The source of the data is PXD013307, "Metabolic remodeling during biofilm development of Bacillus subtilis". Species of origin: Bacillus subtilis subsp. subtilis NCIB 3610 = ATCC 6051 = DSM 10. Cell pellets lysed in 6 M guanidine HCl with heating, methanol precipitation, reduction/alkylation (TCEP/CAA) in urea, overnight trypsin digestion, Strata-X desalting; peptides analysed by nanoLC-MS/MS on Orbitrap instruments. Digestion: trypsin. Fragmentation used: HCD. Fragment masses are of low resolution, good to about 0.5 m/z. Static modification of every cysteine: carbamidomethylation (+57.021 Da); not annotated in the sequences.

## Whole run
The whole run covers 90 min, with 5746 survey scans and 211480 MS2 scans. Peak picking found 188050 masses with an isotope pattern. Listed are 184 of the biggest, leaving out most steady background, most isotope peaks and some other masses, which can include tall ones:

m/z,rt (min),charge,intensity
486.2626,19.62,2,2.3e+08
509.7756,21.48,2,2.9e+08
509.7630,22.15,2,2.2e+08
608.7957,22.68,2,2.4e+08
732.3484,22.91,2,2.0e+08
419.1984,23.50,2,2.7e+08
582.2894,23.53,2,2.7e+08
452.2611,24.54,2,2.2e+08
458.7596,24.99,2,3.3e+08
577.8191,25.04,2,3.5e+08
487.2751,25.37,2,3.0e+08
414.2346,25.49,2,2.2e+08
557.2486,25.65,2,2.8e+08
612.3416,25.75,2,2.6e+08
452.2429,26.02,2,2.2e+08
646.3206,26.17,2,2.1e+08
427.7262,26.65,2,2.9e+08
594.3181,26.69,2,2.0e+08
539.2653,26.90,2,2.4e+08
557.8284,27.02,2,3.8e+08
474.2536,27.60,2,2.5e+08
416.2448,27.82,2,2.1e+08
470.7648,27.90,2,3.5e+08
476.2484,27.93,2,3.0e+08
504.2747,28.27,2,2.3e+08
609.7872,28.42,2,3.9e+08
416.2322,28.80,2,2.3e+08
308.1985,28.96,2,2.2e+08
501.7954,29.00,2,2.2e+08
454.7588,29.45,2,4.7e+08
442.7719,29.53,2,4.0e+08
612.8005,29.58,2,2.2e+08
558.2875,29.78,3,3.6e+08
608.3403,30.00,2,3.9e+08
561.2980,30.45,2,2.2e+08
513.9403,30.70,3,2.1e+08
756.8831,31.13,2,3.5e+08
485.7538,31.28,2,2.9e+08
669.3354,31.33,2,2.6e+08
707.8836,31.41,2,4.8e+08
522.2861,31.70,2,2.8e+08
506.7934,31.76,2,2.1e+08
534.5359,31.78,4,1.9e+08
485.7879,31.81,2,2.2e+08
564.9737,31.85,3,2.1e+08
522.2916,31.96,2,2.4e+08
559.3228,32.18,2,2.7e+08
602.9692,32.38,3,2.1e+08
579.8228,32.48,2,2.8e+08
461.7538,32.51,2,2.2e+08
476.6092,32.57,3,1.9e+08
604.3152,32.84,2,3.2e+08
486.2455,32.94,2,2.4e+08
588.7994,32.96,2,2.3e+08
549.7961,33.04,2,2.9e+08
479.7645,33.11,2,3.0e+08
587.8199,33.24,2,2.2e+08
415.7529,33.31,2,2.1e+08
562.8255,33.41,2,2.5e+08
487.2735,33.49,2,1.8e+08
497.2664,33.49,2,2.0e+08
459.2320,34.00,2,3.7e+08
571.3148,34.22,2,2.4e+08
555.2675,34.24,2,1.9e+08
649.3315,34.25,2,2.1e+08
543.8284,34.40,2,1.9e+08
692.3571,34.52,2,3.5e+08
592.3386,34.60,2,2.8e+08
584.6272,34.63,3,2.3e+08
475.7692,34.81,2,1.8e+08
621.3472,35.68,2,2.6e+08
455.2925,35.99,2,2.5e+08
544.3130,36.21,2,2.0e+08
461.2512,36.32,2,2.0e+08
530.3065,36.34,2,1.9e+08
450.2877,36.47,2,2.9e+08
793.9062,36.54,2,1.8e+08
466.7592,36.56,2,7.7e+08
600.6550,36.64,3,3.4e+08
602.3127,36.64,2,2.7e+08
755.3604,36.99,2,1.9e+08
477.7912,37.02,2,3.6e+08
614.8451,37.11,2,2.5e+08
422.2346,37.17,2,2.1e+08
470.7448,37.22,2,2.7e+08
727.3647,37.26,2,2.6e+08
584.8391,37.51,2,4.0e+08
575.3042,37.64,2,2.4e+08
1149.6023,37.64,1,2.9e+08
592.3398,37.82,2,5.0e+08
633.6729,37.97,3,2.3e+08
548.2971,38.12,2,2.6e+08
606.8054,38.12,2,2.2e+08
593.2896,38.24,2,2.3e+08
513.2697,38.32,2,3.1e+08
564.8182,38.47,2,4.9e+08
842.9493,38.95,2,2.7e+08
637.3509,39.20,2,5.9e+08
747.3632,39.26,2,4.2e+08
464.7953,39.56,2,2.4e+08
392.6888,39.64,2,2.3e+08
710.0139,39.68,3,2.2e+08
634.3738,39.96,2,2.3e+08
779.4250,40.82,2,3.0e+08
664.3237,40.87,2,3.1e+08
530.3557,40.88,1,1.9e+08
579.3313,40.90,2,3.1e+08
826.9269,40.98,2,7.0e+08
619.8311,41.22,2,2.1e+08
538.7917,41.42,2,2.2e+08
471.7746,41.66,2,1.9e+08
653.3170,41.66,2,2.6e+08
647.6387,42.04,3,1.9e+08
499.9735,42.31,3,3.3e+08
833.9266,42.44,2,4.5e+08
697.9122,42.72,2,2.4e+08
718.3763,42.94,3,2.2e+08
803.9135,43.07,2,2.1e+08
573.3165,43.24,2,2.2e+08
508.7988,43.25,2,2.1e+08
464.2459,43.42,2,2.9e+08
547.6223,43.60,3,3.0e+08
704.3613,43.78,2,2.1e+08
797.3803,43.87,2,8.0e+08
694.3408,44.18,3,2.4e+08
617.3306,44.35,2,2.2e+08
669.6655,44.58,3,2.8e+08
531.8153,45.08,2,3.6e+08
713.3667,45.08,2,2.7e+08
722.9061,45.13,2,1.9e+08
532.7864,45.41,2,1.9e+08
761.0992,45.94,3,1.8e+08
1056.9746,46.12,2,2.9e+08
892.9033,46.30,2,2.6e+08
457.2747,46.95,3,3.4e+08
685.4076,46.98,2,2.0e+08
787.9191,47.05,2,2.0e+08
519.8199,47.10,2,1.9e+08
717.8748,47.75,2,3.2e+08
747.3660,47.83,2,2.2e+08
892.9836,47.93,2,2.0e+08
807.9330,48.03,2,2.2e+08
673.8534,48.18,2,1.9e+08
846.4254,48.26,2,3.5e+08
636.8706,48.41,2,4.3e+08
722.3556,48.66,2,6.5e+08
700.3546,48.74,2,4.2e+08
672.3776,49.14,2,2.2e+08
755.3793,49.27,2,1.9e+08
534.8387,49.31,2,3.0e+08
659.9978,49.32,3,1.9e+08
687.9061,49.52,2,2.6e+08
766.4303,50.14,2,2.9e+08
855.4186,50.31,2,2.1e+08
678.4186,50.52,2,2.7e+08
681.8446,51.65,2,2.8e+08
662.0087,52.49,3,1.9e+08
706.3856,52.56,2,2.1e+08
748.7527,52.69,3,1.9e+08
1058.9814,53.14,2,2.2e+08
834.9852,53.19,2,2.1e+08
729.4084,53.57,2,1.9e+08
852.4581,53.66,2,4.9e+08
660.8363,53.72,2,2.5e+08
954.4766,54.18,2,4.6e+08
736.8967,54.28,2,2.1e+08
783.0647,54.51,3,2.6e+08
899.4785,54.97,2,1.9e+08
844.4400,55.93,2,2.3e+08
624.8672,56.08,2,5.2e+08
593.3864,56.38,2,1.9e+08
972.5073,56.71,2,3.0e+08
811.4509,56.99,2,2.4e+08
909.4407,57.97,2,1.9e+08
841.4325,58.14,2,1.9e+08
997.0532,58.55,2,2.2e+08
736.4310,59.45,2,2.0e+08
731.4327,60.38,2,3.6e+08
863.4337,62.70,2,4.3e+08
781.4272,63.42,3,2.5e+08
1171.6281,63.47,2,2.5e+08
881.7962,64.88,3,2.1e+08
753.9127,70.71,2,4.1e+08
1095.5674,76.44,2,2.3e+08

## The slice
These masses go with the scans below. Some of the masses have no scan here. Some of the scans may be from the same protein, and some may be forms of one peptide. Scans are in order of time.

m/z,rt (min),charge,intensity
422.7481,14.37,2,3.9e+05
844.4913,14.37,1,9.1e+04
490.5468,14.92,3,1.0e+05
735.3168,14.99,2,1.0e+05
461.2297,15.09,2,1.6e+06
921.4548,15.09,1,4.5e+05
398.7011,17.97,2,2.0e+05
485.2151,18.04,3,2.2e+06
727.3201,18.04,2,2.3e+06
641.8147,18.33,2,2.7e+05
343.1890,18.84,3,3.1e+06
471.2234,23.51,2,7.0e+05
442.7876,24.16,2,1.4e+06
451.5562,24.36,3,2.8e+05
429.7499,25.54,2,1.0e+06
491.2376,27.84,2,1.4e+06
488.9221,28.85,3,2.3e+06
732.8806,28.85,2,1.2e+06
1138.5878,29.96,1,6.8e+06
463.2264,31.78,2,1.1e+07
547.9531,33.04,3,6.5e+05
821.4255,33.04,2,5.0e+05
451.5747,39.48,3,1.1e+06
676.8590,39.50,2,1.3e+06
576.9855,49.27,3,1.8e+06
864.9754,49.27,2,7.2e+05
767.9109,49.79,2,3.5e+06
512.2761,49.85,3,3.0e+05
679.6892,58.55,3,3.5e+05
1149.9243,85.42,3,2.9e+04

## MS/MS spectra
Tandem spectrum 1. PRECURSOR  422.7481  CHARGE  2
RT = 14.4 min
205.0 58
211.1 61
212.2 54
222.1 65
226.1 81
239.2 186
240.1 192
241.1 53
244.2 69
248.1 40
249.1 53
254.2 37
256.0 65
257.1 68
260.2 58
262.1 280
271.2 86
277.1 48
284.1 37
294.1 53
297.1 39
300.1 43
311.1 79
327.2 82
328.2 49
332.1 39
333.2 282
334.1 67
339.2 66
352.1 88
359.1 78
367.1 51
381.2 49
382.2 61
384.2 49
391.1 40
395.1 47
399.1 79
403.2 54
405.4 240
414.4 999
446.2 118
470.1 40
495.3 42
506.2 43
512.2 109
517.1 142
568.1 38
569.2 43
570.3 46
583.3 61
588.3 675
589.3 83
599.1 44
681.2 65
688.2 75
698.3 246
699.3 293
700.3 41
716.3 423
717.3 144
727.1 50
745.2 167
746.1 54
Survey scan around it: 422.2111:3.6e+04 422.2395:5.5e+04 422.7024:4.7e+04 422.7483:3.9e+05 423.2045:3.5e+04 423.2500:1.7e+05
Match: KQAAIADK
Certainty: 99%
Other possibilities: n/a
Interpreted peaks:
  239.2 b2-H2O
  240.1 b2-NH3
  257.1 b2
  262.1 y2
  300.1 a3
  311.1 b3-NH3
  333.2 y3
  381.2 b4-H2O
  382.2 b4-NH3
  446.2 y4
  495.3 b5-NH3
  512.2 b5
  517.1 y5
  570.3 y6-H2O
  583.3 b6
  588.3 y6
  589.3 y6 13C
  698.3 b7
  699.3 y7-NH3
  700.3 y7-NH3 13C
  716.3 y7
  717.3 y7 13C

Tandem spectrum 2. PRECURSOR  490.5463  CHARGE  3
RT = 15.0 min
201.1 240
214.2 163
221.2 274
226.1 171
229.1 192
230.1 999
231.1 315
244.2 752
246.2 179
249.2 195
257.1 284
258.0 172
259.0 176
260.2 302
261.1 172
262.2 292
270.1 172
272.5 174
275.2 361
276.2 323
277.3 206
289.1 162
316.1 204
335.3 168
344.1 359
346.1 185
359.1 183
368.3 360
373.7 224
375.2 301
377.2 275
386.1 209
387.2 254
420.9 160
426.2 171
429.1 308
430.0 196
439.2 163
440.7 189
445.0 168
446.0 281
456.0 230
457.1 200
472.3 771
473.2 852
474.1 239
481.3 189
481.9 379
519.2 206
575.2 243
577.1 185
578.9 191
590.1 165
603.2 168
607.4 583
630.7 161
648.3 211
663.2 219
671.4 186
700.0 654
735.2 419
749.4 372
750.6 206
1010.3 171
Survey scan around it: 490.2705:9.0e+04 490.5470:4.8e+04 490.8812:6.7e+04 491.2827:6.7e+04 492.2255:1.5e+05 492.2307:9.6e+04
Match: AGQGM[+15.9949]EMTEDEKK
Certainty: 90%
Other possibilities: AGQGMEM[+15.9949]TEDEKK (5%)
Interpreted peaks (first sequence):
  229.1 a3
  257.1 b3
  260.2 y4²⁺
  275.2 y2
  375.2 y6²⁺
  440.7 y7²⁺
  519.2 y4
  578.9 y9²⁺
  590.1 b6
  607.4 y10²⁺
  648.3 y5
  671.4 y11²⁺
  700.0 y12²⁺
  749.4 y6

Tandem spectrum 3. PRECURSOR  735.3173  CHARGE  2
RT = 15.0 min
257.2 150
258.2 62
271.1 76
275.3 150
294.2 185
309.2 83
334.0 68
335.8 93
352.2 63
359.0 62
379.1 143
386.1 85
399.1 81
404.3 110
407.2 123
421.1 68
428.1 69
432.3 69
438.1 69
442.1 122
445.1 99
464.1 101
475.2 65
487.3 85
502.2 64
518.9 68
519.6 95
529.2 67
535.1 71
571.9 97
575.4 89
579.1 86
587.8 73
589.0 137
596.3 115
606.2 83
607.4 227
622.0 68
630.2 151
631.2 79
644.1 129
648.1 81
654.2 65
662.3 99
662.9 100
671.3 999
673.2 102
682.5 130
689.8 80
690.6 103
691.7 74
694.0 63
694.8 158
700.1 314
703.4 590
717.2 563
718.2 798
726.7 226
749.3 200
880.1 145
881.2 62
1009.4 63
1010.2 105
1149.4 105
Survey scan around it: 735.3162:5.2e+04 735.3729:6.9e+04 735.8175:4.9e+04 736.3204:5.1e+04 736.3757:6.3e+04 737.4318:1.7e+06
Same neutral mass as scan 2, in a different charge state and at about the same time. The peaks in common include that scan's b3, y2, y5, y6, y9²⁺, y10²⁺, y11²⁺ and y12²⁺.
Match: AGQGM[+15.9949]EMTEDEKK
Certainty: 95%
Other possibilities: n/a
Interpreted peaks:
  257.2 b3
  275.3 y2
  404.3 y3
  502.2 y4-NH3
  579.1 y9²⁺
  607.4 y10²⁺
  648.1 y5
  671.3 y11²⁺
  700.1 y12²⁺
  703.4 b7-H2O
  749.3 y6
  1009.4 y8

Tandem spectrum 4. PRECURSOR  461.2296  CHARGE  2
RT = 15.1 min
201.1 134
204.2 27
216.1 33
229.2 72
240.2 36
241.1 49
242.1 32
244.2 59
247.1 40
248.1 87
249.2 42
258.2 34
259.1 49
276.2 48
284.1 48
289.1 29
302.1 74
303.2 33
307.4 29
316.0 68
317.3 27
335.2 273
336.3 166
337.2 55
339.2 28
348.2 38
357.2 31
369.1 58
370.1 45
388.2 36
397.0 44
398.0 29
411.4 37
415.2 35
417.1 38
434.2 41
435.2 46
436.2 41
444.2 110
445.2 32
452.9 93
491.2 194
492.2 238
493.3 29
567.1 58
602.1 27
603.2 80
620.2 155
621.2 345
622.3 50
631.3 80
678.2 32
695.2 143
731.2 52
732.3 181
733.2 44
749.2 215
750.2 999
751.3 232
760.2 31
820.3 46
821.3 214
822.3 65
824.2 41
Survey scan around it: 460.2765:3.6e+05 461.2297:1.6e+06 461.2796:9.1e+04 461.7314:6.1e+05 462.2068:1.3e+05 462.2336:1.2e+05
Match: TAEEGVSTK
Certainty: 99%
Other possibilities: n/a
Interpreted peaks:
  248.1 y2
  284.1 b3-H2O
  302.1 b3
  335.2 y3
  434.2 y4
  491.2 y5
  620.2 y6
  732.3 y7-NH3
  733.2 y7-NH3 13C
  749.2 y7
  820.3 y8

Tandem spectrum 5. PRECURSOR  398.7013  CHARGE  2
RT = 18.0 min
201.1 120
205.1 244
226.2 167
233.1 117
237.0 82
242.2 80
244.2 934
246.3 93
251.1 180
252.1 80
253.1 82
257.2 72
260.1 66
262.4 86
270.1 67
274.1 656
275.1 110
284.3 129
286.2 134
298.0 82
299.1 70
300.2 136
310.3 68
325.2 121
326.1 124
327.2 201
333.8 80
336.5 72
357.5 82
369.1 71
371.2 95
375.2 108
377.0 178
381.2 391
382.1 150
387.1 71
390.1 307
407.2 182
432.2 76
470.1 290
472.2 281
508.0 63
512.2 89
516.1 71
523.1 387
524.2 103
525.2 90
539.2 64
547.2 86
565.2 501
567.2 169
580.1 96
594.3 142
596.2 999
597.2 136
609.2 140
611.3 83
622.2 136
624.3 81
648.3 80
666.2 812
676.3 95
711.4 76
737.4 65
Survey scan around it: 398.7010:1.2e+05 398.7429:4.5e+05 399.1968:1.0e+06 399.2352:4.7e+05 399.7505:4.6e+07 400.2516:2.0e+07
Match: unknown

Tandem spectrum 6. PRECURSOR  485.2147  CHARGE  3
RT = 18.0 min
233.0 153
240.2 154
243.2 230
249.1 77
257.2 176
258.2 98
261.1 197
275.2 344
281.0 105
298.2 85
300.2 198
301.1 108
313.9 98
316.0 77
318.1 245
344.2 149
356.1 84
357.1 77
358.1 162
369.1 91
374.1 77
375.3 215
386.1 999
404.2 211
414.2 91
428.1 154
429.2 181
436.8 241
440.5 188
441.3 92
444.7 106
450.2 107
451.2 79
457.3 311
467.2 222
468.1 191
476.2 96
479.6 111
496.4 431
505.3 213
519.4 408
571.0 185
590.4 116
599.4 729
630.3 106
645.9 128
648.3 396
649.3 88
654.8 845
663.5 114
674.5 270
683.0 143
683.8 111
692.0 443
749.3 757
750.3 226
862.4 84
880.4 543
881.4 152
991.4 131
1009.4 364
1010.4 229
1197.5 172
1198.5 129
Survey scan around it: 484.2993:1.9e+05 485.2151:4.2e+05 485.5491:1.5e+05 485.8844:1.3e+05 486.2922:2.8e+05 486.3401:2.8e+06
Relative to scan 2, this peptide measures about 15.99 Da lighter. Recurring here: that scan's y2, y4, y5, y6, y6²⁺ and y7²⁺. Shifted by that mass, divided by the ion's charge: scan 2's y9²⁺ to 571.0, y10²⁺ to 599.4, y11²⁺ to 663.5, y12²⁺ to 692.0.
Match: AGQGMEMTEDEKK
Certainty: 99%
Other possibilities: n/a
Interpreted peaks:
  257.2 b3 or y2-H2O
  275.2 y2
  344.2 b7-H2O²⁺
  375.3 y6²⁺
  428.1 b5-NH3
  440.5 y7²⁺
  496.4 y8-H2O²⁺
  505.3 y8²⁺
  519.4 y4
  571.0 y9²⁺
  590.4 b11²⁺ or y10-H2O²⁺
  599.4 y10²⁺
  630.3 y5-H2O
  648.3 y5
  649.3 y5 13C
  654.8 b12²⁺
  663.5 y11²⁺
  692.0 y12²⁺
  749.3 y6
  750.3 y6 13C
  862.4 y7-H2O
  880.4 y7
  881.4 y7 13C
  991.4 y8-H2O
  1009.4 y8
  1010.4 y8 13C
  1197.5 y10
  1198.5 y10 13C

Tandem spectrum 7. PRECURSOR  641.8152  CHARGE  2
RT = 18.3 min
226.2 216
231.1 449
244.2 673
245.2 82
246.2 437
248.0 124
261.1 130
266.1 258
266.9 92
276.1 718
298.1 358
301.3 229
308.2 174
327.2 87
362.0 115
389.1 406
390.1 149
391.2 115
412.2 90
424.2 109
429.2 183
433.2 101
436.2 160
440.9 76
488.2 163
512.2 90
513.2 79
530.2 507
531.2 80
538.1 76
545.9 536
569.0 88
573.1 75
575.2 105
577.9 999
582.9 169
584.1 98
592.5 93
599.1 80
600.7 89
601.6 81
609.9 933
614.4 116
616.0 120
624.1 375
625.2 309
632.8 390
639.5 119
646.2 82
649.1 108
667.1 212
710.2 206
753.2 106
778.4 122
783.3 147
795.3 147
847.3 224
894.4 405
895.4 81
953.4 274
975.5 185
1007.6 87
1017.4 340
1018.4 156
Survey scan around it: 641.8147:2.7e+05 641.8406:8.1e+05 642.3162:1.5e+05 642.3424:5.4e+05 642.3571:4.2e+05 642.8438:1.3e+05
Match: DCIVQHPATNK
Certainty: 99%
Other possibilities: n/a
Interpreted peaks:
  248.0 a2
  261.1 y2
  276.1 b2
  362.0 y3
  389.1 b3
  390.1 b3 13C
  433.2 y4
  488.2 b4
  530.2 y5
  531.2 y5 13C
  632.8 p-H2O²⁺
  753.2 b6
  778.4 y7-NH3
  795.3 y7
  894.4 y8
  895.4 y8 13C
  1007.6 y9

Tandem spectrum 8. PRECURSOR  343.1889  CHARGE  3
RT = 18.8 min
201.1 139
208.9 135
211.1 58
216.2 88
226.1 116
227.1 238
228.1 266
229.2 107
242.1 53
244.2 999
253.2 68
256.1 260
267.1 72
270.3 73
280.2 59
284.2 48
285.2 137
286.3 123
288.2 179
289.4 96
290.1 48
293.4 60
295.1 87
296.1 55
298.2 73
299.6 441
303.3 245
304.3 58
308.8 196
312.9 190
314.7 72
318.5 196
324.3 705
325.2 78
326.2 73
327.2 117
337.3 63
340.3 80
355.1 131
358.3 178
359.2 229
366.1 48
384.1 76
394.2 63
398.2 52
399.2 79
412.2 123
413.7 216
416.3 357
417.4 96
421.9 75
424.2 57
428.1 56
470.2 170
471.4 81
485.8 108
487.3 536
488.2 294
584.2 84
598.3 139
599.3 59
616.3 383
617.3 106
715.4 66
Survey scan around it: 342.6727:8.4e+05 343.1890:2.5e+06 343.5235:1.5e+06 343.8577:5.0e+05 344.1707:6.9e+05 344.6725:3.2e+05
Match: no confident match

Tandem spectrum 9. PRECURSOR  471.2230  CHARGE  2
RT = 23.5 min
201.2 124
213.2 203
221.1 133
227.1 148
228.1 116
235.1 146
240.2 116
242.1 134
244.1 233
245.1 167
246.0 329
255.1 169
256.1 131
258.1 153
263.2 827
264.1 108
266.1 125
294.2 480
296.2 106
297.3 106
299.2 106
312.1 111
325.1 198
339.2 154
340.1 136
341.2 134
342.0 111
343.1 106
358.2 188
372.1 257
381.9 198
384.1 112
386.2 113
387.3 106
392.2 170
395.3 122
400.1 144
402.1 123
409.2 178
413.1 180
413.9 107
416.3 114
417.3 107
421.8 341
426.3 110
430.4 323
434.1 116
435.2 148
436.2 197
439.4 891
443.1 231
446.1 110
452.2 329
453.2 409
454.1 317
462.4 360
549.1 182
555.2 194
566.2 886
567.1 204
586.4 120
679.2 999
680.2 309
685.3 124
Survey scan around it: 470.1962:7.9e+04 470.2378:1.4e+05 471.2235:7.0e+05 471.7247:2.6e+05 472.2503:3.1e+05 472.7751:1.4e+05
Match: DM[+15.9949]INGTFK
Certainty: 99%
Other possibilities: n/a
Interpreted peaks:
  235.1 a2
  263.2 b2
  294.2 y2
  395.3 y3
  452.2 y4
  462.4 p-H2O²⁺
  566.2 y5
  567.1 y5 13C
  679.2 y6
  680.2 y6 13C

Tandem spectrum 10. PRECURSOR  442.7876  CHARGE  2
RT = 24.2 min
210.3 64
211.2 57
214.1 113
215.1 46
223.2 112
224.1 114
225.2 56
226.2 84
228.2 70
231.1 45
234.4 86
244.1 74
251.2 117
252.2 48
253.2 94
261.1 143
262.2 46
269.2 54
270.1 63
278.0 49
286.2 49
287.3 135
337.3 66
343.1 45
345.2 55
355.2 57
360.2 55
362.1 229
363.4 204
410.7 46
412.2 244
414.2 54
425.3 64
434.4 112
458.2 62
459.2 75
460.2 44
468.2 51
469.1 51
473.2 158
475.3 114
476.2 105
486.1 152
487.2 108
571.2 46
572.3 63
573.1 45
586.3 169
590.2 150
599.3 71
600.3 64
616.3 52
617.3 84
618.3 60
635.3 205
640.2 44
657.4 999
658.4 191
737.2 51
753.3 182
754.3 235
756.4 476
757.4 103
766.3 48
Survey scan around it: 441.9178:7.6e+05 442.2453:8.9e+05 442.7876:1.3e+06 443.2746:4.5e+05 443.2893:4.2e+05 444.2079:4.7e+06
Match: KVALLNAR
Certainty: 99%
Other possibilities: n/a
Interpreted peaks:
  343.1 y3-NH3
  360.2 y3
  412.2 b4
  473.2 y4
  586.3 y5
  657.4 y6
  658.4 y6 13C
  756.4 y7
  757.4 y7 13C

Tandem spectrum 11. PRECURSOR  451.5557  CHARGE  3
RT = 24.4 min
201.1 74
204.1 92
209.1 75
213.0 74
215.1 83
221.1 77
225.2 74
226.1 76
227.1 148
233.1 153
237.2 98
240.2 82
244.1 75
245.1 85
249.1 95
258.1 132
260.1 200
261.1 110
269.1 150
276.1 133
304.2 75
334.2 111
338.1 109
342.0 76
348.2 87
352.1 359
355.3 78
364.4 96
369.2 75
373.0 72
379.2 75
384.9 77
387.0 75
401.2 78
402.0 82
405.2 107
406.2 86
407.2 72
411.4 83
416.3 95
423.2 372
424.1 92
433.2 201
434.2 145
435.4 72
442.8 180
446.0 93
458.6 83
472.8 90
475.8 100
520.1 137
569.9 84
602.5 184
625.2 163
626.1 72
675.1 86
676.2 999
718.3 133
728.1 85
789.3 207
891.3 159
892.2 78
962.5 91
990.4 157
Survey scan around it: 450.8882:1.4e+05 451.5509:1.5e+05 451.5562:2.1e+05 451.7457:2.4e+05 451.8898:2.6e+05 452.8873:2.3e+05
Match: YTQEGPVGLM[+15.9949]GGK
Certainty: 40%
Other possibilities: something else (60%)
Interpreted peaks:
  204.1 y2
  237.2 a2
  244.1 y3-NH3
  416.3 y9²⁺
  676.2 b6

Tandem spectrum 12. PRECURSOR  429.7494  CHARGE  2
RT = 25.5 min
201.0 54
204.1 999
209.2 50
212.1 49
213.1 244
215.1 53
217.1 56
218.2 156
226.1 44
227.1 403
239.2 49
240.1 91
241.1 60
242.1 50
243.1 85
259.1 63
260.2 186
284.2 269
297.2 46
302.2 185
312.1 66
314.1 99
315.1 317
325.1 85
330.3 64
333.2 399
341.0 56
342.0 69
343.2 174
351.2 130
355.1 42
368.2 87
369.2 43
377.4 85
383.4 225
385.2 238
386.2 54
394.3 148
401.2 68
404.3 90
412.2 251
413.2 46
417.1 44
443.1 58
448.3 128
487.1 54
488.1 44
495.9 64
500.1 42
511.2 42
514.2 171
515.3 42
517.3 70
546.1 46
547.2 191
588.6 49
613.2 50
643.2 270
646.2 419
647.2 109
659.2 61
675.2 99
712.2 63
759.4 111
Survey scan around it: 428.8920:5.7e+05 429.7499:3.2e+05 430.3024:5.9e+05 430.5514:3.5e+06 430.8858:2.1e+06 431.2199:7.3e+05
Match: VLVVDDAK
Certainty: 99%
Other possibilities: n/a
Interpreted peaks:
  213.1 b2
  218.2 y2
  284.2 a3
  312.1 b3
  315.1 y3-H2O or y6-H2O²⁺
  333.2 y3
  448.3 y4
  547.2 y5
  646.2 y6
  647.2 y6 13C
  712.2 b7
  759.4 y7

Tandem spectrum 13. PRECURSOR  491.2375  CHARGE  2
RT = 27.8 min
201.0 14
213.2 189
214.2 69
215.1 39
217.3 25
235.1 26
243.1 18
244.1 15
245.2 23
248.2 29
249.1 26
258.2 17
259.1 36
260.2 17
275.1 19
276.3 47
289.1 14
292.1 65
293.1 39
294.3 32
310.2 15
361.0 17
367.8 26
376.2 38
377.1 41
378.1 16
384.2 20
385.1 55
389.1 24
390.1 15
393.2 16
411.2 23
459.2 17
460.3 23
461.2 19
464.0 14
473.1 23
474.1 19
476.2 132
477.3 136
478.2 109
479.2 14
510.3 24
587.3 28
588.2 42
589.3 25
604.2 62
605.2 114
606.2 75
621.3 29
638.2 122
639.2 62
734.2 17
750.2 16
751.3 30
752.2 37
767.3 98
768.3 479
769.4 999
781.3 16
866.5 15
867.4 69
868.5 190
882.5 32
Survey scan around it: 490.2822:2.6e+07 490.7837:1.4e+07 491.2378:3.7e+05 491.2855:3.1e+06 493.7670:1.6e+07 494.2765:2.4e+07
Match: VIMCTAMR
Certainty: 99%
Other possibilities: n/a
Interpreted peaks:
  213.2 b2
  377.1 y3
  385.1 y6²⁺
  460.3 y4-H2O
  476.2 a4
  587.3 b5-H2O
  605.2 b5
  621.3 y5-NH3
  638.2 y5
  639.2 y5 13C
  751.3 y6-H2O
  752.2 y6-NH3
  769.4 y6
  882.5 y7

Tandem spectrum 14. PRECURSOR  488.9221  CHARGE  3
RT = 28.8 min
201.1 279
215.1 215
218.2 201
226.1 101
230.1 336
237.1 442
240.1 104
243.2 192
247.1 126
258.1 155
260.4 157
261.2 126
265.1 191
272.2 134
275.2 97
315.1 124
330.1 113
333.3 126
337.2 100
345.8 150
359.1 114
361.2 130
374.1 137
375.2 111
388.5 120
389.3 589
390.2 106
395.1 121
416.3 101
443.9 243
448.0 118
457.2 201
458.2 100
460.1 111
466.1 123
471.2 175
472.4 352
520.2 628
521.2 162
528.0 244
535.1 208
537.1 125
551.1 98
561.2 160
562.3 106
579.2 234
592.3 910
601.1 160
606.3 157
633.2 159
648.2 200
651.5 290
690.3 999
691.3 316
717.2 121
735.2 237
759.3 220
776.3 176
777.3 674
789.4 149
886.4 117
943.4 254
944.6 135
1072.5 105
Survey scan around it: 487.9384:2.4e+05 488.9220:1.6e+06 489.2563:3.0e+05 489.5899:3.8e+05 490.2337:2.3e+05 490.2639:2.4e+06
Match: YTQEGPVGLMGGKK
Certainty: 99%
Other possibilities: n/a
Interpreted peaks:
  237.1 a2
  258.1 y2-NH3
  265.1 b2
  275.2 y2
  315.1 y3-NH3 or y10³⁺
  345.8 y7²⁺
  389.3 y4
  390.2 y4 13C
  443.9 y9²⁺
  472.4 y10²⁺
  520.2 y5
  521.2 y5 13C
  537.1 y11²⁺
  561.2 b5-H2O
  579.2 b5
  601.1 y12²⁺
  633.2 y6
  648.2 a6
  690.3 y7
  691.3 y7 13C
  789.4 y8
  886.4 y9
  943.4 y10
  944.6 y10 13C
  1072.5 y11

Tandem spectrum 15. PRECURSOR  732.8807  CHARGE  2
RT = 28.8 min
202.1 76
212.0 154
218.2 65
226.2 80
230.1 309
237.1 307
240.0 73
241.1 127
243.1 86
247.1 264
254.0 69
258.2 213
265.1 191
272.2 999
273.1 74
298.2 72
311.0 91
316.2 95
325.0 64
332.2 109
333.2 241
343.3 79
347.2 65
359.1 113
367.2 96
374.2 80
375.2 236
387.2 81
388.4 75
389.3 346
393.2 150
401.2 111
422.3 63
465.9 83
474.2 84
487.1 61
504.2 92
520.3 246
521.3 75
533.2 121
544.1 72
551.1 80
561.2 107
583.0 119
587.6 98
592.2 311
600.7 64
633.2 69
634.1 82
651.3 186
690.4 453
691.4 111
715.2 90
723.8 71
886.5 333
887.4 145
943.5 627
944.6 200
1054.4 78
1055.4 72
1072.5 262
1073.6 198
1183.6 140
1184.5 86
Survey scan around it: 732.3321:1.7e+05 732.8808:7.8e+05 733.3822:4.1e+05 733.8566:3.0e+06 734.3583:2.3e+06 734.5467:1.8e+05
The same neutral mass as scan 14, at another charge and at about the same time. The peaks in common include that scan's b2, y4, y5, y7, y9, y10, y11 and y12²⁺.
Match: YTQEGPVGLMGGKK
Certainty: 99%
Other possibilities: n/a
Interpreted peaks:
  237.1 a2
  247.1 b2-H2O
  258.2 y2-NH3
  265.1 b2
  332.2 y3
  375.2 b3-H2O
  389.3 y4
  393.2 b3
  504.2 b4-H2O
  520.3 y5
  521.3 y5 13C
  551.1 a5
  561.2 b5-H2O
  600.7 y12²⁺
  690.4 y7
  691.4 y7 13C
  723.8 p-H2O²⁺
  886.5 y9
  887.4 y9 13C
  943.5 y10
  944.6 y10 13C
  1054.4 y11-H2O
  1072.5 y11
  1073.6 y11 13C
  1183.6 y12-NH3
  1184.5 y12-NH3 13C

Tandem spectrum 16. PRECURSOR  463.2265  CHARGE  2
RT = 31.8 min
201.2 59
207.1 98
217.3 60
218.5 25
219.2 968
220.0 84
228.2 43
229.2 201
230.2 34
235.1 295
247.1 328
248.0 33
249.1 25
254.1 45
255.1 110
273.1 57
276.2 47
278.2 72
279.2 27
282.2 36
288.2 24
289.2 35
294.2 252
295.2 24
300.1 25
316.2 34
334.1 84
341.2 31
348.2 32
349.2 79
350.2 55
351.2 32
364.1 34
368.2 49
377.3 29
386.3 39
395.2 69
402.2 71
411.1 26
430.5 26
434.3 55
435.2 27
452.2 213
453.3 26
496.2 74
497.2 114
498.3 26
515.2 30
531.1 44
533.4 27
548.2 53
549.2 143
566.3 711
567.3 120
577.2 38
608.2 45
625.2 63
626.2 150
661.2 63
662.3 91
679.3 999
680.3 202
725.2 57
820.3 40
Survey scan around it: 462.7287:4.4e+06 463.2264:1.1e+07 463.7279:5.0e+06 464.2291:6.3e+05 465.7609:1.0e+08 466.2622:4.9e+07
Relative to scan 9, this peptide measures about 15.99 Da lighter. Shared peaks include that scan's y2, y3, y4, y5 and y6. Shifted by that mass: scan 9's b2 to 247.1.
Match: DMINGTFK
Certainty: 99%
Other possibilities: n/a
Interpreted peaks:
  219.2 a2
  247.1 b2
  276.2 y2-H2O
  294.2 y2
  395.2 y3
  434.3 y4-H2O
  452.2 y4
  453.3 y4 13C
  531.1 b5
  549.2 y5-NH3
  566.3 y5
  567.3 y5 13C
  662.3 y6-NH3
  679.3 y6
  680.3 y6 13C

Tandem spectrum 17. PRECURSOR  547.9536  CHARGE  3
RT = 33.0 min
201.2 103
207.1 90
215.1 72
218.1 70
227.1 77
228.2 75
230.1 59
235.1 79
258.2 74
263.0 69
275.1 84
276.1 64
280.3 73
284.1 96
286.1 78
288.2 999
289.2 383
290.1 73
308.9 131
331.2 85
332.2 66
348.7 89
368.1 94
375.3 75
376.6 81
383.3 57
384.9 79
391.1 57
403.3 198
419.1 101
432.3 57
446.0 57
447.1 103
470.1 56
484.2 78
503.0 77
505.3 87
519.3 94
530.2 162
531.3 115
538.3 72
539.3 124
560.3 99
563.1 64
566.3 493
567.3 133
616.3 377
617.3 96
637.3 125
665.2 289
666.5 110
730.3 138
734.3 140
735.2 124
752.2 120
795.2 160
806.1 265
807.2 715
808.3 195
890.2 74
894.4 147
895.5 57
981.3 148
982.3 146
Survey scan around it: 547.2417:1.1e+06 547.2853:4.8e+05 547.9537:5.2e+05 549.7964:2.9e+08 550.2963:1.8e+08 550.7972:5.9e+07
Match: RFVYVSCNPSTLAK
Certainty: 99%
Other possibilities: n/a
Interpreted peaks:
  218.1 y2
  286.1 b2-H2O
  308.9 y6²⁺
  331.2 y3
  375.3 a3
  376.6 b6²⁺
  403.3 b3
  432.3 y4
  519.3 y5
  566.3 b4
  567.3 b4 13C
  616.3 y6
  617.3 y6 13C
  637.3 a5
  665.2 b5
  730.3 y7
  734.3 b6-H2O or y13-H2O²⁺
  752.2 b6
  890.2 y8

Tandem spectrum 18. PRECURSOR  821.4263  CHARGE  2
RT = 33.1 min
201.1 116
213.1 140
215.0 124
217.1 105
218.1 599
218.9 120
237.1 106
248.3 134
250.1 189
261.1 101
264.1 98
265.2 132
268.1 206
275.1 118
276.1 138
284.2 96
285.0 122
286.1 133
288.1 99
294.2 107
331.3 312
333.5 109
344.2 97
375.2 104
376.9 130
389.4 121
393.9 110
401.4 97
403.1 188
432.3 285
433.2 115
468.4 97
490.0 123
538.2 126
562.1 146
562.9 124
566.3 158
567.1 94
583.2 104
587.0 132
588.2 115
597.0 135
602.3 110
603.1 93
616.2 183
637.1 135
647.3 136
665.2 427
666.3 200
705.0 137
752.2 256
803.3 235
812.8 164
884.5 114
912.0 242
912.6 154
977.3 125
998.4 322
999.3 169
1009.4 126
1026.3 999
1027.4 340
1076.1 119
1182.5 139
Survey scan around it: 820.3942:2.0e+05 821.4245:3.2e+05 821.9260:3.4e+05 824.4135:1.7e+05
Same neutral mass as scan 17, in a different charge state and at about the same time. Shared peaks include scan 17's b3, b4, b5, b6, y2, y3, y4 and y6.
Match: RFVYVSCNPSTLAK
Certainty: 99%
Other possibilities: n/a
Interpreted peaks:
  201.1 y2-NH3
  218.1 y2
  276.1 a2
  286.1 b2-H2O
  331.3 y3
  375.2 a3
  403.1 b3
  432.3 y4
  433.2 y4 13C
  538.2 a4
  566.3 b4
  616.2 y6
  647.3 b5-H2O
  665.2 b5
  666.3 b5 13C
  752.2 b6
  977.3 y9
  1009.4 b8-NH3
  1026.3 b8
  1027.4 b8 13C

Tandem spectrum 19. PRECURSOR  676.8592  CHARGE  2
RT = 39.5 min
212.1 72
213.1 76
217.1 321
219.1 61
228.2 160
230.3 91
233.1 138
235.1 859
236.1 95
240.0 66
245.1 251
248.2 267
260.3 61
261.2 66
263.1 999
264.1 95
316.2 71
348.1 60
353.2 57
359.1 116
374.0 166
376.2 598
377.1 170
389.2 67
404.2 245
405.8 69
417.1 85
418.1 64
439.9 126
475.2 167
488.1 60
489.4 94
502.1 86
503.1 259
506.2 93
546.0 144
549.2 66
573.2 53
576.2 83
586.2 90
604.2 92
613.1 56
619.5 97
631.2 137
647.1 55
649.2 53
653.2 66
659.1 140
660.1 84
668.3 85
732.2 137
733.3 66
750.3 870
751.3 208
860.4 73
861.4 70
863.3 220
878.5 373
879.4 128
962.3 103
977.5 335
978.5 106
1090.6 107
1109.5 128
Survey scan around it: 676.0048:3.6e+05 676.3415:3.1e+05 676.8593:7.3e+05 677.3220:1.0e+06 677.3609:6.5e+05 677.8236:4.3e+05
Match: DFIVKPFEETK
Certainty: 99%
Other possibilities: n/a
Interpreted peaks:
  235.1 a2
  245.1 b2-H2O
  248.2 y2
  263.1 b2
  348.1 a3
  359.1 y3-H2O or b3-NH3
  376.2 b3
  439.9 y7²⁺
  475.2 b4
  488.1 y4-H2O
  489.4 y8²⁺
  506.2 y4
  546.0 y9²⁺
  586.2 b5-NH3
  619.5 y10²⁺
  653.2 y5
  750.3 y6
  751.3 y6 13C
  860.4 y7-H2O
  878.5 y7
  879.4 y7 13C
  977.5 y8
  978.5 y8 13C
  1090.6 y9

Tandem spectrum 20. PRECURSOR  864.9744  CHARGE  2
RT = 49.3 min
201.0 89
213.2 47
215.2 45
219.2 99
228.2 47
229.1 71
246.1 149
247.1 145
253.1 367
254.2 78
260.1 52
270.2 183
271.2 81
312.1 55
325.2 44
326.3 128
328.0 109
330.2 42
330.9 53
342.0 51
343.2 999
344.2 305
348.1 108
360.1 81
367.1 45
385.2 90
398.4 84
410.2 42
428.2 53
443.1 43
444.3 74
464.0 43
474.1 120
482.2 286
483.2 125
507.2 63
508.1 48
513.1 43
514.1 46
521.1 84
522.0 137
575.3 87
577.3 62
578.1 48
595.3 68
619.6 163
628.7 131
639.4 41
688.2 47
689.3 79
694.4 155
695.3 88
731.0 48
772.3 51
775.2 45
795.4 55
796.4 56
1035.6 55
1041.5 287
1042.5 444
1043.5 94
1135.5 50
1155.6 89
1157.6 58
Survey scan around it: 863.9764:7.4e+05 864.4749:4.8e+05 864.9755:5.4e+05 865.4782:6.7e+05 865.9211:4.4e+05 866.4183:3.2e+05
Match: LRPDLVTMDITMPVK
Certainty: 99%
Other possibilities: n/a
Interpreted peaks:
  229.1 y2-NH3
  246.1 y2
  253.1 b2-NH3
  270.2 b2
  325.2 y3-H2O
  343.2 y3
  367.1 b3
  398.4 b7²⁺
  474.1 y4
  482.2 b4
  483.2 b4 13C
  575.3 y5
  577.3 b5-H2O
  595.3 b5
  688.2 y6
  694.4 b6
  695.3 b6 13C
  795.4 b7
  1035.6 y9
  1041.5 b9

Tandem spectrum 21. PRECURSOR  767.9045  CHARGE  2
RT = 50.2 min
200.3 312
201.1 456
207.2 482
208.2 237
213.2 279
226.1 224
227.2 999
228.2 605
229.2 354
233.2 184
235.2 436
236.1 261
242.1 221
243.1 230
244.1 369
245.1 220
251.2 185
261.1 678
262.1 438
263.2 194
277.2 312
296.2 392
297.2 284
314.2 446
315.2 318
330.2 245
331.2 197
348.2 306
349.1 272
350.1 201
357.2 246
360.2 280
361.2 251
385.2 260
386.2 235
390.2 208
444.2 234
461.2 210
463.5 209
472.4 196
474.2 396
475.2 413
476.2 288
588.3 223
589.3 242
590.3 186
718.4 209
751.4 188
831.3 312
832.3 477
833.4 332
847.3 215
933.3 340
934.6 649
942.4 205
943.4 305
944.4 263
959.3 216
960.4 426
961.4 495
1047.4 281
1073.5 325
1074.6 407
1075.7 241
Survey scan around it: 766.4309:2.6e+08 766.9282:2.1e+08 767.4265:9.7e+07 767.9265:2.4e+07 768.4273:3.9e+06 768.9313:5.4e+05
Match: VDDLFELIEIKSN
Certainty: 85%
Other possibilities: something else (15%)
Interpreted peaks:
  330.2 b3 or y3-H2O
  348.2 y3
  444.2 y4-NH3
  461.2 y4
  590.3 y5 or b5
  718.4 y12²⁺
  832.3 b7
  1074.6 b9
  1075.7 b9 13C

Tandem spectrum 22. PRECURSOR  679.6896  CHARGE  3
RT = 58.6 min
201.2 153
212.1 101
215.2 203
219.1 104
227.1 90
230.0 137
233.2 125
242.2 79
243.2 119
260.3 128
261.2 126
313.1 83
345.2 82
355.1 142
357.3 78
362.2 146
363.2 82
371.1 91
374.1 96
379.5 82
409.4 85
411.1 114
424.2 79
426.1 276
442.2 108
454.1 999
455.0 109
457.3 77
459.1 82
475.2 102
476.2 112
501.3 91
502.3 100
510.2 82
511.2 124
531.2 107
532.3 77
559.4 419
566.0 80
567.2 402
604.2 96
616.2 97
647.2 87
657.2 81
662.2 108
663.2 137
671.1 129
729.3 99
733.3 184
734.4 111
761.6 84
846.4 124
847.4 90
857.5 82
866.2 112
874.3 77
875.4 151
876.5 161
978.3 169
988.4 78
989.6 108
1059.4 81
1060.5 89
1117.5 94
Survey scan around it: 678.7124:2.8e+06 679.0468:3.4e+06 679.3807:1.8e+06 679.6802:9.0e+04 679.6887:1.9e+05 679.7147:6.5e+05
Match: no reliable match

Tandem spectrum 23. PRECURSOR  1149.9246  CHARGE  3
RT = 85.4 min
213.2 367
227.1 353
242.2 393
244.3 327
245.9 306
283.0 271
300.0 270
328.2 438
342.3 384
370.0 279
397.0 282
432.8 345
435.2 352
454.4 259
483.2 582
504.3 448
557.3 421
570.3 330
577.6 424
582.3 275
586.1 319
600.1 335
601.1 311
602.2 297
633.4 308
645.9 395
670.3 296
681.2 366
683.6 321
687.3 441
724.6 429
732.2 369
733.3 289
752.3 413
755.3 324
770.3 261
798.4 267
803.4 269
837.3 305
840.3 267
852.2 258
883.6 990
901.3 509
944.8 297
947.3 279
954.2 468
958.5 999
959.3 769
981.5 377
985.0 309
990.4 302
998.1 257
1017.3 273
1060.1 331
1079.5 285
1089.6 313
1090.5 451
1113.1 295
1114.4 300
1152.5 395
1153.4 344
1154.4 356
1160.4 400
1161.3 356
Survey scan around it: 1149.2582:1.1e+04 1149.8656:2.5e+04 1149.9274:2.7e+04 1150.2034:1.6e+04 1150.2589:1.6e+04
Match: unidentified

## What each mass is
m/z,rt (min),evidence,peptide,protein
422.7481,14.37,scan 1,KQAAIADK,azoR1
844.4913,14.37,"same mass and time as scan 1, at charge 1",KQAAIADK,azoR1
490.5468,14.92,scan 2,AGQGM[+15.9949]EMTEDEKK (site uncertain),azoR1
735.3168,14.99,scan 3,AGQGM[+15.9949]EMTEDEKK,azoR1
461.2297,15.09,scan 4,TAEEGVSTK,azoR1
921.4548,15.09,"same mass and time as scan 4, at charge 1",TAEEGVSTK,azoR1
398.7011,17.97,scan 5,unknown,-
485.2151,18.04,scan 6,AGQGMEMTEDEKK,azoR1
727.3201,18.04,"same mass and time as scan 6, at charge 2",AGQGMEMTEDEKK,azoR1
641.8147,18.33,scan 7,DCIVQHPATNK,yfjO
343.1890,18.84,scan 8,unknown,-
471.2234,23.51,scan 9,DM[+15.9949]INGTFK,azoR1
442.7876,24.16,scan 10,KVALLNAR,azoR1
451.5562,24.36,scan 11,YTQEGPVGLM[+15.9949]GGK (only a guess),"azoR1, if the peptide is right"
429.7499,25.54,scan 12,VLVVDDAK,ccdB
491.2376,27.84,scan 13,VIMCTAMR,ccdB
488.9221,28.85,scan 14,YTQEGPVGLMGGKK,azoR1
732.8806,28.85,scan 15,YTQEGPVGLMGGKK,azoR1
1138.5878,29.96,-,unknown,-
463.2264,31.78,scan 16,DMINGTFK,azoR1
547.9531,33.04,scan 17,RFVYVSCNPSTLAK,yfjO
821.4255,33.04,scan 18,RFVYVSCNPSTLAK,yfjO
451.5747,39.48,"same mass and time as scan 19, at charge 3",DFIVKPFEETK,ccdB
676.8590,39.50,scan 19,DFIVKPFEETK,ccdB
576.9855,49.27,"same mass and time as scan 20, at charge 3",LRPDLVTMDITMPVK,ccdB
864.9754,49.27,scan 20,LRPDLVTMDITMPVK,ccdB
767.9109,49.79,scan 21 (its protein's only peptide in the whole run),VDDLFELIEIKSN,Helix-turn-helix domain-containing protein (A0AC61YWQ8) (rests on one peptide)
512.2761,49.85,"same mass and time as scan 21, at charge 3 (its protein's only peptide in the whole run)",VDDLFELIEIKSN,Helix-turn-helix domain-containing protein (A0AC61YWQ8) (rests on one peptide)
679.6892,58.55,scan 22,unknown,-
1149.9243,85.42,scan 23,unknown,-

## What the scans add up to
- Scans 1, 2, 3, 4, 6, 9, 10, 14, 15 and 16: 6 peptides of FMN-dependent NADH:quinone oxidoreductase 1 (azoR1, O35022). These scans cover residues 13-21, 55-82 and 124-144 of its 208 residues. Scan 11 may belong here too.
- Scans 7, 17 and 18: 2 peptides of Uncharacterized RNA methyltransferase YfjO (yfjO, O31545). These scans cover residues 171-181 and 415-428 of its 466 residues.
- Scans 12, 13, 19 and 20: 4 peptides of Protein CcdB (ccdB, P45709). These scans cover residues 4-11, 45-59, 77-84 and 99-109 of its 120 residues.